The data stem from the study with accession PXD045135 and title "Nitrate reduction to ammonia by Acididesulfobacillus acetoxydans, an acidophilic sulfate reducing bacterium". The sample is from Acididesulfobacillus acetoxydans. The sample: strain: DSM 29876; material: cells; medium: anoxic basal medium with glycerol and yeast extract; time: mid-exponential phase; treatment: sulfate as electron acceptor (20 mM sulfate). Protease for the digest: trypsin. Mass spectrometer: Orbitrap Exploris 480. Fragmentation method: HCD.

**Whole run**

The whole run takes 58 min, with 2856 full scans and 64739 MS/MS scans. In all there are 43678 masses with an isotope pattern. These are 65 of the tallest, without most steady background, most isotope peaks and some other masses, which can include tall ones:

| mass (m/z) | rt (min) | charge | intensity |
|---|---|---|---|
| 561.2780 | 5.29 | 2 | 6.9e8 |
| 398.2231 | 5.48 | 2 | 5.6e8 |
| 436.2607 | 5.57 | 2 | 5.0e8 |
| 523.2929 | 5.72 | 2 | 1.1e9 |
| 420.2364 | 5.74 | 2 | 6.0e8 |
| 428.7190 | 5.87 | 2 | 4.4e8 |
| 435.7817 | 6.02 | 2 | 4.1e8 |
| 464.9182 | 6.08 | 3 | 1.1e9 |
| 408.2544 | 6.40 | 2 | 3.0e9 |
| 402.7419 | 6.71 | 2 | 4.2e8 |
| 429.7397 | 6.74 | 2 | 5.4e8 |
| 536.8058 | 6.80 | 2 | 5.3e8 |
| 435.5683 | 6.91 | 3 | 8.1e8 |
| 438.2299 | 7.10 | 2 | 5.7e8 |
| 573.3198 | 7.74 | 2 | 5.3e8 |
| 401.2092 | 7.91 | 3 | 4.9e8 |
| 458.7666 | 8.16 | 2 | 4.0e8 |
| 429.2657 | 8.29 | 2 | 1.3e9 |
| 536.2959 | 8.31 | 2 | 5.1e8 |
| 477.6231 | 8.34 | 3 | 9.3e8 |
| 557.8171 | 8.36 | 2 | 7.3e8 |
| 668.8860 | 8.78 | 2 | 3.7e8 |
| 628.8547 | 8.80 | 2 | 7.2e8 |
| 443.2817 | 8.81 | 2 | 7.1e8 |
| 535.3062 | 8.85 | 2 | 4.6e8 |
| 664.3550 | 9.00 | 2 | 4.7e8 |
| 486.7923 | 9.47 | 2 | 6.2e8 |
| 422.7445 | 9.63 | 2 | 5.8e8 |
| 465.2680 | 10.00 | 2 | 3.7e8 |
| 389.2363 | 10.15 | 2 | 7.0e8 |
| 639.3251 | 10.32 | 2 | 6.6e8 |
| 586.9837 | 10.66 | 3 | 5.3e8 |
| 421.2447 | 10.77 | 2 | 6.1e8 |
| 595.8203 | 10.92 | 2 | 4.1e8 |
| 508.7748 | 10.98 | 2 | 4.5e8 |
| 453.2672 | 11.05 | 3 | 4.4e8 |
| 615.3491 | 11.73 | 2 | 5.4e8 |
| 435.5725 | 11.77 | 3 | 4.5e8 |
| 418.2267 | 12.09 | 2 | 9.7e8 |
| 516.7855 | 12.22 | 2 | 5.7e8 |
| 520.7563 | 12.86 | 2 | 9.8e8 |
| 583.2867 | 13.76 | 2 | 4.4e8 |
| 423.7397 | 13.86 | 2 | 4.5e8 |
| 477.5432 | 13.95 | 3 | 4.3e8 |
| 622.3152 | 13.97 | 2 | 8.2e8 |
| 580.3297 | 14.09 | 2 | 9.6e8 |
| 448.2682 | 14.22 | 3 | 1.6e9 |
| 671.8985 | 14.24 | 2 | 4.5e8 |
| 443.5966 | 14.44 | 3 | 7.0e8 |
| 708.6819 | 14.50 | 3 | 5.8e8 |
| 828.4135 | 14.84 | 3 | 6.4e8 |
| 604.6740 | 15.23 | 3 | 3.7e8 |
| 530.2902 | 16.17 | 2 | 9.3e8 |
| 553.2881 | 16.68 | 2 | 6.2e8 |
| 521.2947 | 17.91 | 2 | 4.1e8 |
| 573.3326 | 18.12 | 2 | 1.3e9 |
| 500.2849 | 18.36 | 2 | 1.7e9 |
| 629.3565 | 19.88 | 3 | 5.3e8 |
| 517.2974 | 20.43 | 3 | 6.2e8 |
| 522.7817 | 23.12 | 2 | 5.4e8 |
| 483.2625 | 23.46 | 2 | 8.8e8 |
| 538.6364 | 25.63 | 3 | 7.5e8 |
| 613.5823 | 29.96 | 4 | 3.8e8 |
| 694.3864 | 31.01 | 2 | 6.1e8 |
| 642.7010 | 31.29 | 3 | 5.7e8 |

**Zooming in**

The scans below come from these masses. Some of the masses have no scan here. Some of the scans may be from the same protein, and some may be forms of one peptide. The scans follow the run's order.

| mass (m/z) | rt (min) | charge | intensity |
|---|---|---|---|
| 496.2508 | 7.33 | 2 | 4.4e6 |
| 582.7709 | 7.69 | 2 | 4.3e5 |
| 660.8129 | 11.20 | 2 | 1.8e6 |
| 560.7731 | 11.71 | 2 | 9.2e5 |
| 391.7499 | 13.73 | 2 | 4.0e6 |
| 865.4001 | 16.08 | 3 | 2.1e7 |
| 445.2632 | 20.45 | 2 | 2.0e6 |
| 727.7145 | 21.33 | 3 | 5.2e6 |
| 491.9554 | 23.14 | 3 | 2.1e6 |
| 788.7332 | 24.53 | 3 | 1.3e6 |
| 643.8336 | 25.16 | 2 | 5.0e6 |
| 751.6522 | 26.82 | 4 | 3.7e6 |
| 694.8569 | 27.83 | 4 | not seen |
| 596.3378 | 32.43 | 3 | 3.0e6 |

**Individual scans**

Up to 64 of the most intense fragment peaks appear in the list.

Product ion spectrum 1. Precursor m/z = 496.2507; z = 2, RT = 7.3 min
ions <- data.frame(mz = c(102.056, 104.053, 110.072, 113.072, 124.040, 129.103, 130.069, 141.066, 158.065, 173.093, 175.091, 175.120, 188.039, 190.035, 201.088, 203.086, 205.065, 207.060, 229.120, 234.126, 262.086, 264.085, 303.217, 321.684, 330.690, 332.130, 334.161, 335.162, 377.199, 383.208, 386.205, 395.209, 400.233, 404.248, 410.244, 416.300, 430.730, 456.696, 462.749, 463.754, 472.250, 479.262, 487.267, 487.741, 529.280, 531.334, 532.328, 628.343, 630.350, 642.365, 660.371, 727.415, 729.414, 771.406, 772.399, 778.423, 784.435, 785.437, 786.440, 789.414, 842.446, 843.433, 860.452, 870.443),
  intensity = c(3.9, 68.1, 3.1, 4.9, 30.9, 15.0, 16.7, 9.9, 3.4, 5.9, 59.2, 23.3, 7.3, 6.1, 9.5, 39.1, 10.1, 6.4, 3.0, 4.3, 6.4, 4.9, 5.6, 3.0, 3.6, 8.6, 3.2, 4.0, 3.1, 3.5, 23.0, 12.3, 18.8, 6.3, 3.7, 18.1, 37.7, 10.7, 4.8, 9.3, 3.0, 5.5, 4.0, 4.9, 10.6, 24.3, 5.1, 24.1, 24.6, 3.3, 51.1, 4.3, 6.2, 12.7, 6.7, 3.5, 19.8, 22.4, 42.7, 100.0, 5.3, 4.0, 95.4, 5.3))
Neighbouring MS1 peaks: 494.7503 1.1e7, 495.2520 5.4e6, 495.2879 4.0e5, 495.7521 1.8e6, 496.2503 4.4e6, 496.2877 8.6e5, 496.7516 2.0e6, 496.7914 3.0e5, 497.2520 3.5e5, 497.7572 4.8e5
What each peak is: 175.120 y1 +R, 303.217 y2 +K, 416.300 y3 +L, 531.334 y4 +D, 660.371 y5 +E, 330.690 y5++, 789.414 y6 +E, 395.209 y6++, 860.452 y7 +A, 430.730 y7++, 203.086 b2 +MA, 332.130 b3 +E, 642.365 y5-H2O, 321.684 y5-H2O++, 771.406 y6-H2O, 386.205 y6-H2O++, 842.446 y7-H2O, 843.433 y7-NH3, 175.091 a2, 487.741 p-NH3++, 173.093 int(AE-CO), 201.088 int(AE), 229.120 int(DL), 102.056 imm. E, 104.053 imm. M
Interpretation: MAEEDLKR (prob. 0.99)
Source protein: GDP-mannose 4,6-dehydratase (gmd, A0A8S0WKS7)
Another precursor seems to contribute: GM(+15.99)GVVEPQR, charge 2, m/z 494.75; its peaks: 205.065 b2, 262.086 b3, 400.233 y3, 529.280 y4, 628.343 y5, 727.415 y6, 784.435 y7

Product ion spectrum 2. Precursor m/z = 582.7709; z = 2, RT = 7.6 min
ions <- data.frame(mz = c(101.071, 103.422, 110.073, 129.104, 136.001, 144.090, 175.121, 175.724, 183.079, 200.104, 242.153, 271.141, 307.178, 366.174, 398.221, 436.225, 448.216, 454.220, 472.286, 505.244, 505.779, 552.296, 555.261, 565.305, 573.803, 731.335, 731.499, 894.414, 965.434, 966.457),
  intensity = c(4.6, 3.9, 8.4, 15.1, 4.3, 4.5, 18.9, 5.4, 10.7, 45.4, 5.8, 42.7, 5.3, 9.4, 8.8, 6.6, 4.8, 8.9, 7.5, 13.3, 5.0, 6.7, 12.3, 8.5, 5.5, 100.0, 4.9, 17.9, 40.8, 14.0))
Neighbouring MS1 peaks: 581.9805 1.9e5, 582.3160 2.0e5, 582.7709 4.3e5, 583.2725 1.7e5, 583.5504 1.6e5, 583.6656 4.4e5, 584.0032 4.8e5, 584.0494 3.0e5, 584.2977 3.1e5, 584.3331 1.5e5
What each peak is: 175.121 y1 +R, 448.216 y4 +SAD, 505.244 y5 +G, 731.335 y7 +PE, 366.174 y7++, 894.414 y8 +Y, 965.434 y9 +A, 200.104 b2 +AQ, 271.141 b3 +A, 183.079 b2-NH3, 101.071 imm. Q
Interpretation: AQAYPEGSADR (prob. 0.99)
Source protein: GDP-mannose 4,6-dehydratase (gmd, A0A8S0WKS7)

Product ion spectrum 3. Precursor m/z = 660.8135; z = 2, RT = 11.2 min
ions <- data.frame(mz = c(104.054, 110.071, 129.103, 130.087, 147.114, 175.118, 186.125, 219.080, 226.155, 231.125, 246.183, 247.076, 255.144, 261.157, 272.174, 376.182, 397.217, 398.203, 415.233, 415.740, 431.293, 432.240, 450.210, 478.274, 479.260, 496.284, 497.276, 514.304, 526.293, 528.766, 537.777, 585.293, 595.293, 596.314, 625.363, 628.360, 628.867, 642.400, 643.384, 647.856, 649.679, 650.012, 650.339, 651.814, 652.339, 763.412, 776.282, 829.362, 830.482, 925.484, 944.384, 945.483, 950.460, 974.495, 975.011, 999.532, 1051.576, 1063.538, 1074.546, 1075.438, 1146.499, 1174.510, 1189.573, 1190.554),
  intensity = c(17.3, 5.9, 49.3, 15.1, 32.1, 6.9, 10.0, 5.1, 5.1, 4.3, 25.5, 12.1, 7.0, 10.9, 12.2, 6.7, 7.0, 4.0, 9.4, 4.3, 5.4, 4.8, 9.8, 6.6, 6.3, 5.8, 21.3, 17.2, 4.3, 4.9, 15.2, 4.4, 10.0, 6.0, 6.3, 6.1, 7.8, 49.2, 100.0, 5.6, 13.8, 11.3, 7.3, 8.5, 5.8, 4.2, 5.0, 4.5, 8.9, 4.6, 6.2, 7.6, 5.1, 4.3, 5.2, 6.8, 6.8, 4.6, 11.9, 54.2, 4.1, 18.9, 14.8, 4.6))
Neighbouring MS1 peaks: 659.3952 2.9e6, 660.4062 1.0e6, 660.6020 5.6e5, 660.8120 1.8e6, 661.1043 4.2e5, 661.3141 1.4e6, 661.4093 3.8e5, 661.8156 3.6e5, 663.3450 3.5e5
What each peak is: 147.114 y1 +K, 246.183 y2 +V, 432.240 y4 +GE, 830.482 y7 +ERI, 415.740 y7++, 1074.546 y9 +ED, 537.777 y9++, 1189.573 y10 +D, 595.293 y10++, 247.076 b2 +MD, 776.282 b6, 1075.438 b9 +IGE, 1174.510 b10 +V, 129.103 y1-H2O, 130.087 y1-NH3, 528.766 y9-H2O++, 219.080 a2, 651.814 p-H2O++, 104.054 imm. M
Interpretation: MDEDERIGEVK (prob. 0.99)
Source protein: Uncharacterized protein (DEACI_1095, A0A8S0WEY0)

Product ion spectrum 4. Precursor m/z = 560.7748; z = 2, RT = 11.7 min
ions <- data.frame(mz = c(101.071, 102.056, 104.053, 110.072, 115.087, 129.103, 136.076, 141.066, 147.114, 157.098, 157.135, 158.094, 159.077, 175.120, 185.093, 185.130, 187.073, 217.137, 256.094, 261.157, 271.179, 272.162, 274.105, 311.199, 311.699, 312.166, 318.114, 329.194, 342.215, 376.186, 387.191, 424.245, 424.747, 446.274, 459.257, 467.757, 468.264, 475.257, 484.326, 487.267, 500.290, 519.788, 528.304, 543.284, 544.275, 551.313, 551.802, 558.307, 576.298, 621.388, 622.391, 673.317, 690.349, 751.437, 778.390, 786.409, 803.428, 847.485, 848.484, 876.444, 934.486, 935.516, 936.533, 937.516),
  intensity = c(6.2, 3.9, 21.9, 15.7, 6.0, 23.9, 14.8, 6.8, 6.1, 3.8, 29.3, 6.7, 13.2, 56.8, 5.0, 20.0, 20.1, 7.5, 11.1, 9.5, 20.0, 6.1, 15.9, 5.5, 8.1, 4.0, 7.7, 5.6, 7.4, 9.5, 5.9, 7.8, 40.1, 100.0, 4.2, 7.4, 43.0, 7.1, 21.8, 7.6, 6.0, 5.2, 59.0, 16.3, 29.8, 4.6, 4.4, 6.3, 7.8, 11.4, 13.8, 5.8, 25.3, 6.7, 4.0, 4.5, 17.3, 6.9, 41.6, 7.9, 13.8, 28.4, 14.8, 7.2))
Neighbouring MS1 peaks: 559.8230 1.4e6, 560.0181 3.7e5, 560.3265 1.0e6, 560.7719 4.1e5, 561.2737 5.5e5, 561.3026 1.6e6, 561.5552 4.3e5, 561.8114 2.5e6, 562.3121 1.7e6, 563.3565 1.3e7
What each peak is: 147.114 y1 +K, 261.157 y2 +N, 376.186 y3 +D, 475.257 y4 +V, 576.298 y5 +T, 690.349 y6 +N, 803.428 y7 +L, 934.486 y8 +M, 187.073 b2 +GE, 318.114 b3 +M, 129.103 y1-H2O, 673.317 y6-NH3, 786.409 y7-NH3, 159.077 a2, 102.056 imm. E, 104.053 imm. M
Interpretation: GEMLNTVDNK (prob. 0.99)
Source protein: GrpB/Dephospho-CoA kinase (DEACI_1106, A0A8S0VW74)

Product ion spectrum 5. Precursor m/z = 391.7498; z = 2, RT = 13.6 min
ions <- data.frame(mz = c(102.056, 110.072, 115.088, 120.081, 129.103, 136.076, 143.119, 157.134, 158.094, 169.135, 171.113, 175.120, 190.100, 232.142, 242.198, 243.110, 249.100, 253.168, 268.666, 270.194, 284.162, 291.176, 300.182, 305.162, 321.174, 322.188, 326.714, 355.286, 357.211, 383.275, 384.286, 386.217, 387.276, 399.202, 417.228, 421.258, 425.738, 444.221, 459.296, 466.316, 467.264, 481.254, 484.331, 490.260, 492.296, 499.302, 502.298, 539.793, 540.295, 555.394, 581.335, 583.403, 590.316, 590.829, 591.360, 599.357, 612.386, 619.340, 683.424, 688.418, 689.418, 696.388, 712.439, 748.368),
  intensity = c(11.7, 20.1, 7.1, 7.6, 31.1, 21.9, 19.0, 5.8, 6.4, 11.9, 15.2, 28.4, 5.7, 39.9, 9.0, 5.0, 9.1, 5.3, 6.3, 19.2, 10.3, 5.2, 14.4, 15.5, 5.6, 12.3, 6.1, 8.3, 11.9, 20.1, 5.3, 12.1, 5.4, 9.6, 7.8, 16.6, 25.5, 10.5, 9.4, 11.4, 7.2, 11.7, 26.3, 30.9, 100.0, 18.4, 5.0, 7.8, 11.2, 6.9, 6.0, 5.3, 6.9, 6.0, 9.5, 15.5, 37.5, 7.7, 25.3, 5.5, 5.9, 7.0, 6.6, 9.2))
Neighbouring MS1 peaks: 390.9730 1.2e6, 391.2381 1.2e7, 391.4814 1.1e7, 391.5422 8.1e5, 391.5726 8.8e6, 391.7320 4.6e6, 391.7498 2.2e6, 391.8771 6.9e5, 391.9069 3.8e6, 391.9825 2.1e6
What each peak is: 175.120 y1 +R, 386.217 y3 +NP, 499.302 y4 +I, 612.386 y5 +L, 683.424 y6 +A, 171.113 b2 +VA, 158.094 y1-NH3, 143.119 a2
Interpretation: VALINPR (prob. 0.99)
Source protein: Uncharacterized protein (DEACI_1095, A0A8S0WEY0)

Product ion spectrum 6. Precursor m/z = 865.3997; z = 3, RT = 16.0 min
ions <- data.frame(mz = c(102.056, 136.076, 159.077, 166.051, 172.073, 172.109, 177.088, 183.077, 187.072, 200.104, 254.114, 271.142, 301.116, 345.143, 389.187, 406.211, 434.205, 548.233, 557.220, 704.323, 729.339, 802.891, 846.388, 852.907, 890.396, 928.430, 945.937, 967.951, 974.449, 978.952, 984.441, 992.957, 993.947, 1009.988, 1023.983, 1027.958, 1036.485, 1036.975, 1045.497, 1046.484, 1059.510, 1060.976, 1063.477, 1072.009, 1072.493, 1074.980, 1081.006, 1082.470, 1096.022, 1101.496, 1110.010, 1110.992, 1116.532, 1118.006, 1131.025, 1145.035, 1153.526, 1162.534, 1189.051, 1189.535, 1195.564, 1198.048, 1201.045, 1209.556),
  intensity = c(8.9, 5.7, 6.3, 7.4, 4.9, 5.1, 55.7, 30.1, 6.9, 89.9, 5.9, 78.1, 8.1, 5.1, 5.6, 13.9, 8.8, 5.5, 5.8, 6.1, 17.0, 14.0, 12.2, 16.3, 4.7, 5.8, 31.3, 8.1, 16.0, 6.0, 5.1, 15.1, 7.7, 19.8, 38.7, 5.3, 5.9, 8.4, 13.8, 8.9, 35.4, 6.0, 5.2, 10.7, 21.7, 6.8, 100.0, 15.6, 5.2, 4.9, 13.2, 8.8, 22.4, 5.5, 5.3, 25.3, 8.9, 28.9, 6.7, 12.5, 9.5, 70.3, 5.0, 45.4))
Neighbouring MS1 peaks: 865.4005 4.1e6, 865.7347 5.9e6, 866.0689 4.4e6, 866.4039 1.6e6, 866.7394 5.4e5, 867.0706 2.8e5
Against scan 2, the neutral mass is about 1429.65 Da heavier. Recurring here: scan 2's b2 and b3. Moved by the same mass, divided by the ion's charge: scan 2's y7++ to 1081.006 (y22++ here).
What each peak is: 177.088 y2 +SA, 548.233 y6, 704.323 y8 +GV, 890.396 y10 +AD, 802.891 y16++, 967.951 y20++, 1081.006 y22++ +PE, 1162.534 y23++ +Y, 1198.048 y24++ +A, 200.104 b2 +AQ, 271.142 b3 +A, 434.205 b4 +Y, 852.907 b16++, 945.937 b18++ +AD, 974.449 b19++ +G, 1023.983 b20++ +V, 1059.510 b21++ +A, 1116.532 b22++ +N, 1145.035 b23++ +G, 1209.556 b24++ +E, 159.077 y2-H2O, 345.143 y4-H2O, 1072.493 y22-NH3++, 1153.526 y23-H2O++, 1189.051 y24-H2O++, 1189.535 y24-NH3++, 183.077 b2-NH3, 254.114 b3-NH3, 1201.045 b24-NH3++, 172.109 a2, 406.211 a4, 172.073 int(NG), 187.072 int(EG), 301.116 int(NGE), 557.220 int(PEGSAD), 102.056 imm. E, 136.076 imm. Y
Interpretation: AQAYPEGSADRRLSSDADGVANGESA (prob. 0.99)
Source protein: GDP-mannose 4,6-dehydratase (gmd, A0A8S0WKS7)

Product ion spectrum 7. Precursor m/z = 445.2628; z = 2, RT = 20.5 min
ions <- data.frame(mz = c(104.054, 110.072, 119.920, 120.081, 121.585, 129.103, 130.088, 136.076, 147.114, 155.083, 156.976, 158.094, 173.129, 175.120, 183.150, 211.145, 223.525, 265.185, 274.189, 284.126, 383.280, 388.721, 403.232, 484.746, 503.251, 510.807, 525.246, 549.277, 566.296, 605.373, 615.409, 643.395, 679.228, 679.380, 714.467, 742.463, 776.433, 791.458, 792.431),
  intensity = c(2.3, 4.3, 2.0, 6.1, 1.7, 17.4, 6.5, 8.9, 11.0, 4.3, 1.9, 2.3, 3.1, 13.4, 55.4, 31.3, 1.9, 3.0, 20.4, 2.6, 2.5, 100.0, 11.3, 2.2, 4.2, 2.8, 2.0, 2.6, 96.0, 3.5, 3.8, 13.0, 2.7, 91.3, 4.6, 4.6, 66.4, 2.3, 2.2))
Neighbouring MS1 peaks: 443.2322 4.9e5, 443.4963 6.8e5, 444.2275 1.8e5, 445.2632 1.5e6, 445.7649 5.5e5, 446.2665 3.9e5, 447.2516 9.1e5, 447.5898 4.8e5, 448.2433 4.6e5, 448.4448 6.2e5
What each peak is: 175.120 y1 +R, 274.189 y2 +V, 403.232 y3 +E, 566.296 y4 +Y, 679.380 y5 +L, 776.433 y6 +P, 388.721 y6++, 211.145 b2 +IP, 158.094 y1-NH3, 183.150 a2, 503.251 int(PLYE), 136.076 imm. Y
Interpretation: IPLYEVR (prob. 0.99)
Source protein: GrpB/Dephospho-CoA kinase (DEACI_1106, A0A8S0VW74)

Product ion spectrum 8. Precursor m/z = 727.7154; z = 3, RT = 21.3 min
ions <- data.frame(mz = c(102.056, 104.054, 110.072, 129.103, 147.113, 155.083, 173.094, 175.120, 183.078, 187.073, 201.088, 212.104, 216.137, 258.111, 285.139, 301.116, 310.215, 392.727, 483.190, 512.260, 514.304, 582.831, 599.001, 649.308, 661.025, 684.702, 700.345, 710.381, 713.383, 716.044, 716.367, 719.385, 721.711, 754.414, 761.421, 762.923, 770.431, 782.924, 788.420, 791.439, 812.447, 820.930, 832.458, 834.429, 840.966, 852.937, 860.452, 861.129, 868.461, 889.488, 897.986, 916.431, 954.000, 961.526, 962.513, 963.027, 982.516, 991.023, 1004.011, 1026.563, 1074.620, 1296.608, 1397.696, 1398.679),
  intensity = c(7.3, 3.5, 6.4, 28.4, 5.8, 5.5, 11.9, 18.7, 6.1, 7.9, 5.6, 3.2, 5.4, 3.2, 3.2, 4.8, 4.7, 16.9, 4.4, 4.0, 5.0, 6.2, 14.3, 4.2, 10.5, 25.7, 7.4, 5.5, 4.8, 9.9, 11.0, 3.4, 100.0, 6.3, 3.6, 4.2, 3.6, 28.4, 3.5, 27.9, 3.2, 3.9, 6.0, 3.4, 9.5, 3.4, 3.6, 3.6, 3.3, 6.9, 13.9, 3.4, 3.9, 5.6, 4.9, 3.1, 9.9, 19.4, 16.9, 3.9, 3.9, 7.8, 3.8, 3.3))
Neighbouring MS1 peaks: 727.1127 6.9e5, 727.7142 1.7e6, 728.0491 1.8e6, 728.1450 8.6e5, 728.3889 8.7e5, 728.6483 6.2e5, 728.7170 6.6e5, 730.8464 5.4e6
What each peak is: 175.120 y1 +R, 514.304 y4 +PLE, 392.727 y6++ +NR, 762.923 y12++, 791.439 y13++ +G, 840.966 y14++ +V, 897.986 y15++ +N, 962.513 y16++ +E, 991.023 y17++ +G, 661.025 y17+++, 1026.563 y18++ +A, 684.702 y18+++, 201.088 b2 +EA, 258.111 b3 +G, 1397.696 b13, 834.429 b15++ +NR, 1004.011 b18++ +PLE, 754.414 y12-NH3++, 782.924 y13-NH3++, 832.458 y14-NH3++, 889.488 y15-NH3++, 954.000 y16-NH3++, 982.516 y17-NH3++, 183.078 b2-H2O, 483.190 b5-H2O, 102.056 a1, 173.094 a2, 721.711 p-H2O+++, 187.073 int(GE), 301.116 int(GEN)
Interpretation: EAGENVGGLWVRENRPLER (prob. 0.99)
Source protein: GDP-mannose 4,6-dehydratase (gmd, A0A8S0WKS7)

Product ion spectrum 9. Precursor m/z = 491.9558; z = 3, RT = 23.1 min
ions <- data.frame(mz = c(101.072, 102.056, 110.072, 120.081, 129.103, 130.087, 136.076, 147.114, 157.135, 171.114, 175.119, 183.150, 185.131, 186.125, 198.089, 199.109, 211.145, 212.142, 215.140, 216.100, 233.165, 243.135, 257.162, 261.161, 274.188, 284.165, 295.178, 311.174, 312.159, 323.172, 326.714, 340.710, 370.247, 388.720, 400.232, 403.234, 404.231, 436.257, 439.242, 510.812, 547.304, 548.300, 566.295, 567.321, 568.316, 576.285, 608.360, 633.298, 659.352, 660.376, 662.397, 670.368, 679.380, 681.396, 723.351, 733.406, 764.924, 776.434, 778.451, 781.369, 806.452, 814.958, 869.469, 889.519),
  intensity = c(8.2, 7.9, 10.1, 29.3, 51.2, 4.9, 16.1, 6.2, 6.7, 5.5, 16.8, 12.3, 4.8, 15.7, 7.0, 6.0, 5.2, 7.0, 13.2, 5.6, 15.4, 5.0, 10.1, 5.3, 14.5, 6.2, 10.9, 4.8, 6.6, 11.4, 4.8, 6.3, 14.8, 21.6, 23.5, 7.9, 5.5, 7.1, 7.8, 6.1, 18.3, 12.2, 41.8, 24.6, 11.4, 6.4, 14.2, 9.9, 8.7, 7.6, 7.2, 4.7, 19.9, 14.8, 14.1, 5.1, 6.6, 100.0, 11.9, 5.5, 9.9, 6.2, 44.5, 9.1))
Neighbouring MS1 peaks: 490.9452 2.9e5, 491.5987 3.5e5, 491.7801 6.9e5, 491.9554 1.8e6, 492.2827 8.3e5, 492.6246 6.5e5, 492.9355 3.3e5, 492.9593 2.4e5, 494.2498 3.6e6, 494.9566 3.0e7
Against scan 7, the neutral mass is about 584.33 Da heavier. The peaks in common include that scan's y1, y2, y3, y4, y5, y6 and y6++.
What each peak is: 175.119 y1 +R, 274.188 y2 +V, 403.234 y3 +E, 566.295 y4 +Y, 679.380 y5 +L, 776.434 y6 +P, 388.720 y6++, 889.519 y7 +I, 216.100 b2 +QS, 257.162 y2-NH3, 436.257 y7-H2O++, 198.089 b2-H2O, 311.174 b3-H2O, 312.159 b3-NH3, 567.321 b6-H2O, 568.316 b6-NH3, 284.165 b6-H2O++, 681.396 b7-NH3, 340.710 b7-H2O++, 778.451 b8-NH3, 101.072 a1, 157.135 int(IA-CO), 183.150 int(IP-CO), 185.131 int(IA), 186.125 int(GK), 211.145 int(IP), 370.247 int(IAGK), 102.056 imm. E, 136.076 imm. Y
Interpretation: QSIAGKIPLYEVR (prob. 0.99)
Source protein: GrpB/Dephospho-CoA kinase (DEACI_1106, A0A8S0VW74)

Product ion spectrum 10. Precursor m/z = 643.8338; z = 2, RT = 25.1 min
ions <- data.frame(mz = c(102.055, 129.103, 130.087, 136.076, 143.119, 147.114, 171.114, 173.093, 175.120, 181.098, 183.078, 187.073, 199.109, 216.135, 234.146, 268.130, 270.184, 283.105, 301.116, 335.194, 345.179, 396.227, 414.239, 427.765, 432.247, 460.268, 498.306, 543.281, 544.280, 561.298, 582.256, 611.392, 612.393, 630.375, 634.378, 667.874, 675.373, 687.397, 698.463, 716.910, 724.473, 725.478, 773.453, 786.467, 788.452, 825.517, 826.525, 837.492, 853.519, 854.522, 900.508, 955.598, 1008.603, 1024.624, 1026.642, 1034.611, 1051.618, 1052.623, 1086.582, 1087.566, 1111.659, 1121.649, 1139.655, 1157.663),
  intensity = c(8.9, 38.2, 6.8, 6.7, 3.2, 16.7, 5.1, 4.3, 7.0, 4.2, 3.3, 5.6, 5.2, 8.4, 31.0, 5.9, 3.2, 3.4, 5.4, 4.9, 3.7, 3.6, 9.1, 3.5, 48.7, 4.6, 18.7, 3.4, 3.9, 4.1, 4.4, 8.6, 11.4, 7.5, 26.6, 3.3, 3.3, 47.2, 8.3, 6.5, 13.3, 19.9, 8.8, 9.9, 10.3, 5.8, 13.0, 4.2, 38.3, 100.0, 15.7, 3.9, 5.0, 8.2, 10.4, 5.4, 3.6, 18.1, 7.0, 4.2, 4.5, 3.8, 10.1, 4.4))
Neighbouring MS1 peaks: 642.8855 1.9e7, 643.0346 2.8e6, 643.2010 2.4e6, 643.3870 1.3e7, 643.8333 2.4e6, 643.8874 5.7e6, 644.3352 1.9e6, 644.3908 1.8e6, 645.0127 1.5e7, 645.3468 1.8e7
What each peak is: 175.120 y1 +R, 460.268 y3 +WV, 630.375 y5 +GL, 687.397 y6 +G, 786.467 y7 +V, 900.508 y8 +N, 1086.582 y10 +GE, 183.078 b2-H2O, 582.256 b6-H2O, 102.055 a1, 173.093 a2
Interpretation: EAGENVGGLWVR (prob. 0.99)
Source protein: GDP-mannose 4,6-dehydratase (gmd, A0A8S0WKS7)
Another precursor seems to contribute: RLIDILEPTSK, charge 2, m/z 642.88; its peaks: 147.114 y1, 234.146 y2, 335.194 y3, 432.247 y4, 498.306 b4, 611.392 b5, 724.473 b6, 853.519 b7, 1051.618 b9

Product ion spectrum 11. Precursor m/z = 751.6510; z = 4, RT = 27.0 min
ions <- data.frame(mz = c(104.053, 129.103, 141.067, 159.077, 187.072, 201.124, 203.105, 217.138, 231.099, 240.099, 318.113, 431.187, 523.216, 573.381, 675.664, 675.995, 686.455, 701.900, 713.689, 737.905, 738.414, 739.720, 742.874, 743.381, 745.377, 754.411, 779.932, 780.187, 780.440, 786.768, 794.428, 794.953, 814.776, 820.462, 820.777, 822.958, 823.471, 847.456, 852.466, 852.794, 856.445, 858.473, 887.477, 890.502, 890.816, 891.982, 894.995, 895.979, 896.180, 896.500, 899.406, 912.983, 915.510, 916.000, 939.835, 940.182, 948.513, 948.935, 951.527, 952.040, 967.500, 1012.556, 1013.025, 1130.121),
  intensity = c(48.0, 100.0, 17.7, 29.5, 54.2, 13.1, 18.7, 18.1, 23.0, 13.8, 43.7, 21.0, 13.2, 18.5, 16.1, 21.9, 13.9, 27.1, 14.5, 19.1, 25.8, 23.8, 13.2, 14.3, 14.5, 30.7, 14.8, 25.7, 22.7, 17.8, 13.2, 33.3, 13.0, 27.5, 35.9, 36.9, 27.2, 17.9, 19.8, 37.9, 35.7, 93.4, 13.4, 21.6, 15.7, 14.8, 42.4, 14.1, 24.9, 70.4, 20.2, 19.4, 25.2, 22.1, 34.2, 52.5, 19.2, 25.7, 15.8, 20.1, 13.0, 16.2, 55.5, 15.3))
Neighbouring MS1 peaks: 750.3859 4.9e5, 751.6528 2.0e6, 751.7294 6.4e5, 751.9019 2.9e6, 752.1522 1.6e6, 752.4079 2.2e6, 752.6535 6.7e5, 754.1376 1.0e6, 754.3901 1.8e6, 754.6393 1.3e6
What each peak is: 573.381 y5, 686.455 y6 +I, 701.900 y13++, 794.953 y15++ +SV, 894.995 y17++ +AE, 951.527 y18++ +I, 1130.121 y21++ +DNK, 786.768 y22+++ +V, 820.462 y23+++ +T, 858.473 y24+++ +N, 939.835 y26+++ +ML, 187.072 b2 +GE, 318.113 b3 +M, 431.187 b4 +L, 129.103 y1-H2O, 159.077 a2, 104.053 imm. M
Interpretation: GEMLNTVDNKIAESVSSDKDIAIAQKVK (prob. 0.90)
Source protein: GrpB/Dephospho-CoA kinase (DEACI_1106, A0A8S0VW74)

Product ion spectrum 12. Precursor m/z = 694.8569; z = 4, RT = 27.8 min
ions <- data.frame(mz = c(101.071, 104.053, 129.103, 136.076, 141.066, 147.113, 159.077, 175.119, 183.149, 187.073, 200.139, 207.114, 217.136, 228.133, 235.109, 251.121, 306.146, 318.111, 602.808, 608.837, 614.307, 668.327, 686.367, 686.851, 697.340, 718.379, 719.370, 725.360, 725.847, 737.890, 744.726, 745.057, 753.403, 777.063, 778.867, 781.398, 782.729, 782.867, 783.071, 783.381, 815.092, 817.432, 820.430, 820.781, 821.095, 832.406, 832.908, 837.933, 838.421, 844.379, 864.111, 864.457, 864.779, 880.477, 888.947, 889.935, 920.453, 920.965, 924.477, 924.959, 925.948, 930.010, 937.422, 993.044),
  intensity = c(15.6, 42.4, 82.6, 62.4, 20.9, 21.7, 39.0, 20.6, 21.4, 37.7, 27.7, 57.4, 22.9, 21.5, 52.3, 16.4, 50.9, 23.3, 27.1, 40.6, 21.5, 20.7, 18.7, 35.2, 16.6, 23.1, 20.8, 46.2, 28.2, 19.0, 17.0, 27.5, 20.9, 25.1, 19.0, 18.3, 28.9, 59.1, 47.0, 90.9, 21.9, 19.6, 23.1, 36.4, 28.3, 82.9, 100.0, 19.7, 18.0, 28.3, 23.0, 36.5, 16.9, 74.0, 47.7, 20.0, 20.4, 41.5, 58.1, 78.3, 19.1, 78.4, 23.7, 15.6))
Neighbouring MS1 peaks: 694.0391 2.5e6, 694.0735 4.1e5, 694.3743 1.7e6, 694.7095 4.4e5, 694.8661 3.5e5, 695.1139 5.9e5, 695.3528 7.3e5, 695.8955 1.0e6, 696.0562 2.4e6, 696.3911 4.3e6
Relative to scan 11, the neutral mass is about 227.18 Da lighter. The peaks in common include that scan's b2 and b3. Moved by the same mass, divided by the ion's charge: scan 11's y17++ to 781.398 (y15++ here), y18++ to 837.933 (y16++ here), y23+++ to 744.726 (y21+++ here), y26+++ to 864.111 (y24+++ here).
What each peak is: 147.113 y1 +K, 781.398 y15++, 837.933 y16++ +I, 744.726 y21+++, 782.729 y22+++ +N, 820.430 y23+++ +L, 864.111 y24+++ +M, 187.073 b2 +GE, 318.111 b3 +M, 129.103 y1-H2O, 937.422 b18-NH3++, 159.077 a2, 101.071 imm. Q, 104.053 imm. M, 745.057 y21+++ 13C
Interpretation: GEMLNTVDNKIAESVSSDKDIAIAQK (prob. 0.60)
Source protein: GrpB/Dephospho-CoA kinase (DEACI_1106, A0A8S0VW74), if the peptide is right

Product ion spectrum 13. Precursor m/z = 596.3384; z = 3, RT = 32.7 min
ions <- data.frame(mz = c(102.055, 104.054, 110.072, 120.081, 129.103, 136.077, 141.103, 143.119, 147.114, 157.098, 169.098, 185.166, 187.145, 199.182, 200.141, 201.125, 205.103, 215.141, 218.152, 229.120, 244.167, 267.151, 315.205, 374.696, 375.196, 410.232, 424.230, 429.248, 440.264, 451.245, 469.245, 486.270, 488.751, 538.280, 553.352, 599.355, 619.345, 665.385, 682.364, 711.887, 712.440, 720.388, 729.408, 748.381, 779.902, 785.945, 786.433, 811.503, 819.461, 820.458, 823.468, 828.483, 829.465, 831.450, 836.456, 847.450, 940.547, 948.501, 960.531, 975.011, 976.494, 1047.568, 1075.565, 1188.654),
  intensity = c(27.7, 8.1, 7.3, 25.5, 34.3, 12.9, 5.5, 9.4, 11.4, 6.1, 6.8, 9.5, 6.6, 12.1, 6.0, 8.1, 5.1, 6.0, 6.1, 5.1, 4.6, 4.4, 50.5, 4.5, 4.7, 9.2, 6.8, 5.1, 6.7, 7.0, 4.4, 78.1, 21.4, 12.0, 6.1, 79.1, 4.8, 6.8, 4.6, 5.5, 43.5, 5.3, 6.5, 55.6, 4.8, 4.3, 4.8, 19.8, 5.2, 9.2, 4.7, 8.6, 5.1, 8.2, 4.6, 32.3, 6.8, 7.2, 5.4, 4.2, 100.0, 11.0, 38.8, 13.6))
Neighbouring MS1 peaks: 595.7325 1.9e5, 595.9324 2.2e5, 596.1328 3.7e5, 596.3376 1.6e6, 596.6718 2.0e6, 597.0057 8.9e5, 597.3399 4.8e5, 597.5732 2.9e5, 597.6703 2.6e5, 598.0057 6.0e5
What each peak is: 147.114 y1 +K, 218.152 y2 +A, 315.205 y3 +P, 429.248 y4 +N, 486.270 y5 +G, 599.355 y6 +L, 712.440 y7 +L, 811.503 y8 +V, 940.547 y9 +E, 820.458 y15++, 451.245 b3 +FFR, 619.345 b5 +PA, 748.381 b6 +E, 374.696 b6++, 847.450 b7 +V, 424.230 b7++, 976.494 b8 +E, 488.751 b8++, 1075.565 b9 +V, 538.280 b9++, 1188.654 b10 +L, 129.103 y1-H2O, 200.141 y2-H2O, 201.125 y2-NH3, 469.245 y5-NH3, 267.151 a2, 720.388 a6, 819.461 a7, 948.501 a8, 1047.568 a9, 141.103 int(PA-CO), 169.098 int(PA), 229.120 int(EV), 102.055 imm. E, 120.081 imm. F
Interpretation: FFRPAEVEVLLGNPAK (prob. 0.99)
Source protein: GDP-mannose 4,6-dehydratase (gmd, A0A8S0WKS7)

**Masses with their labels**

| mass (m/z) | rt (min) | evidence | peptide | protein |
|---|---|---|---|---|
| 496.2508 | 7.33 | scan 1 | MAEEDLKR | gmd |
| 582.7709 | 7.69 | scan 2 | AQAYPEGSADR | gmd |
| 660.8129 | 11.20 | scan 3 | MDEDERIGEVK | Uncharacterized protein (A0A8S0WEY0) |
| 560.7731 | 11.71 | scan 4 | GEMLNTVDNK | GrpB/Dephospho-CoA kinase (A0A8S0VW74) |
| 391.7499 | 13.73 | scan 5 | VALINPR | Uncharacterized protein (A0A8S0WEY0) |
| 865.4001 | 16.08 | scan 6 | AQAYPEGSADRRLSSDADGVANGESA | gmd |
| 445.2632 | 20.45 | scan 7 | IPLYEVR | GrpB/Dephospho-CoA kinase (A0A8S0VW74) |
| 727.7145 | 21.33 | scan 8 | EAGENVGGLWVRENRPLER | gmd |
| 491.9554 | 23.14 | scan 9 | QSIAGKIPLYEVR | GrpB/Dephospho-CoA kinase (A0A8S0VW74) |
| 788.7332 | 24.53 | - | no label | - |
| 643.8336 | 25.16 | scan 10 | EAGENVGGLWVR | gmd |
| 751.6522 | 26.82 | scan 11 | GEMLNTVDNKIAESVSSDKDIAIAQKVK | GrpB/Dephospho-CoA kinase (A0A8S0VW74) |
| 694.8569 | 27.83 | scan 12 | GEMLNTVDNKIAESVSSDKDIAIAQK (uncertain) | GrpB/Dephospho-CoA kinase (A0A8S0VW74), if the peptide is right |
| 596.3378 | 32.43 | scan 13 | FFRPAEVEVLLGNPAK | gmd |

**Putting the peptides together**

- Scans 1, 2, 6, 8, 10 and 13: 6 peptides of GDP-mannose 4,6-dehydratase (gmd, A0A8S0WKS7). These scans cover residues 291-306, 326-333, 337-355 and 367-392 of its 392 residues.
- Scans 3 and 5: 2 peptides of Uncharacterized protein (DEACI_1095, A0A8S0WEY0). These scans cover residues 1-11 and 22-28 of its 105 residues.
- Scans 4, 7, 9 and 11: 4 peptides of GrpB/Dephospho-CoA kinase (DEACI_1106, A0A8S0VW74). These scans cover residues 2-42 of its 121 residues. Scan 12 may belong here too.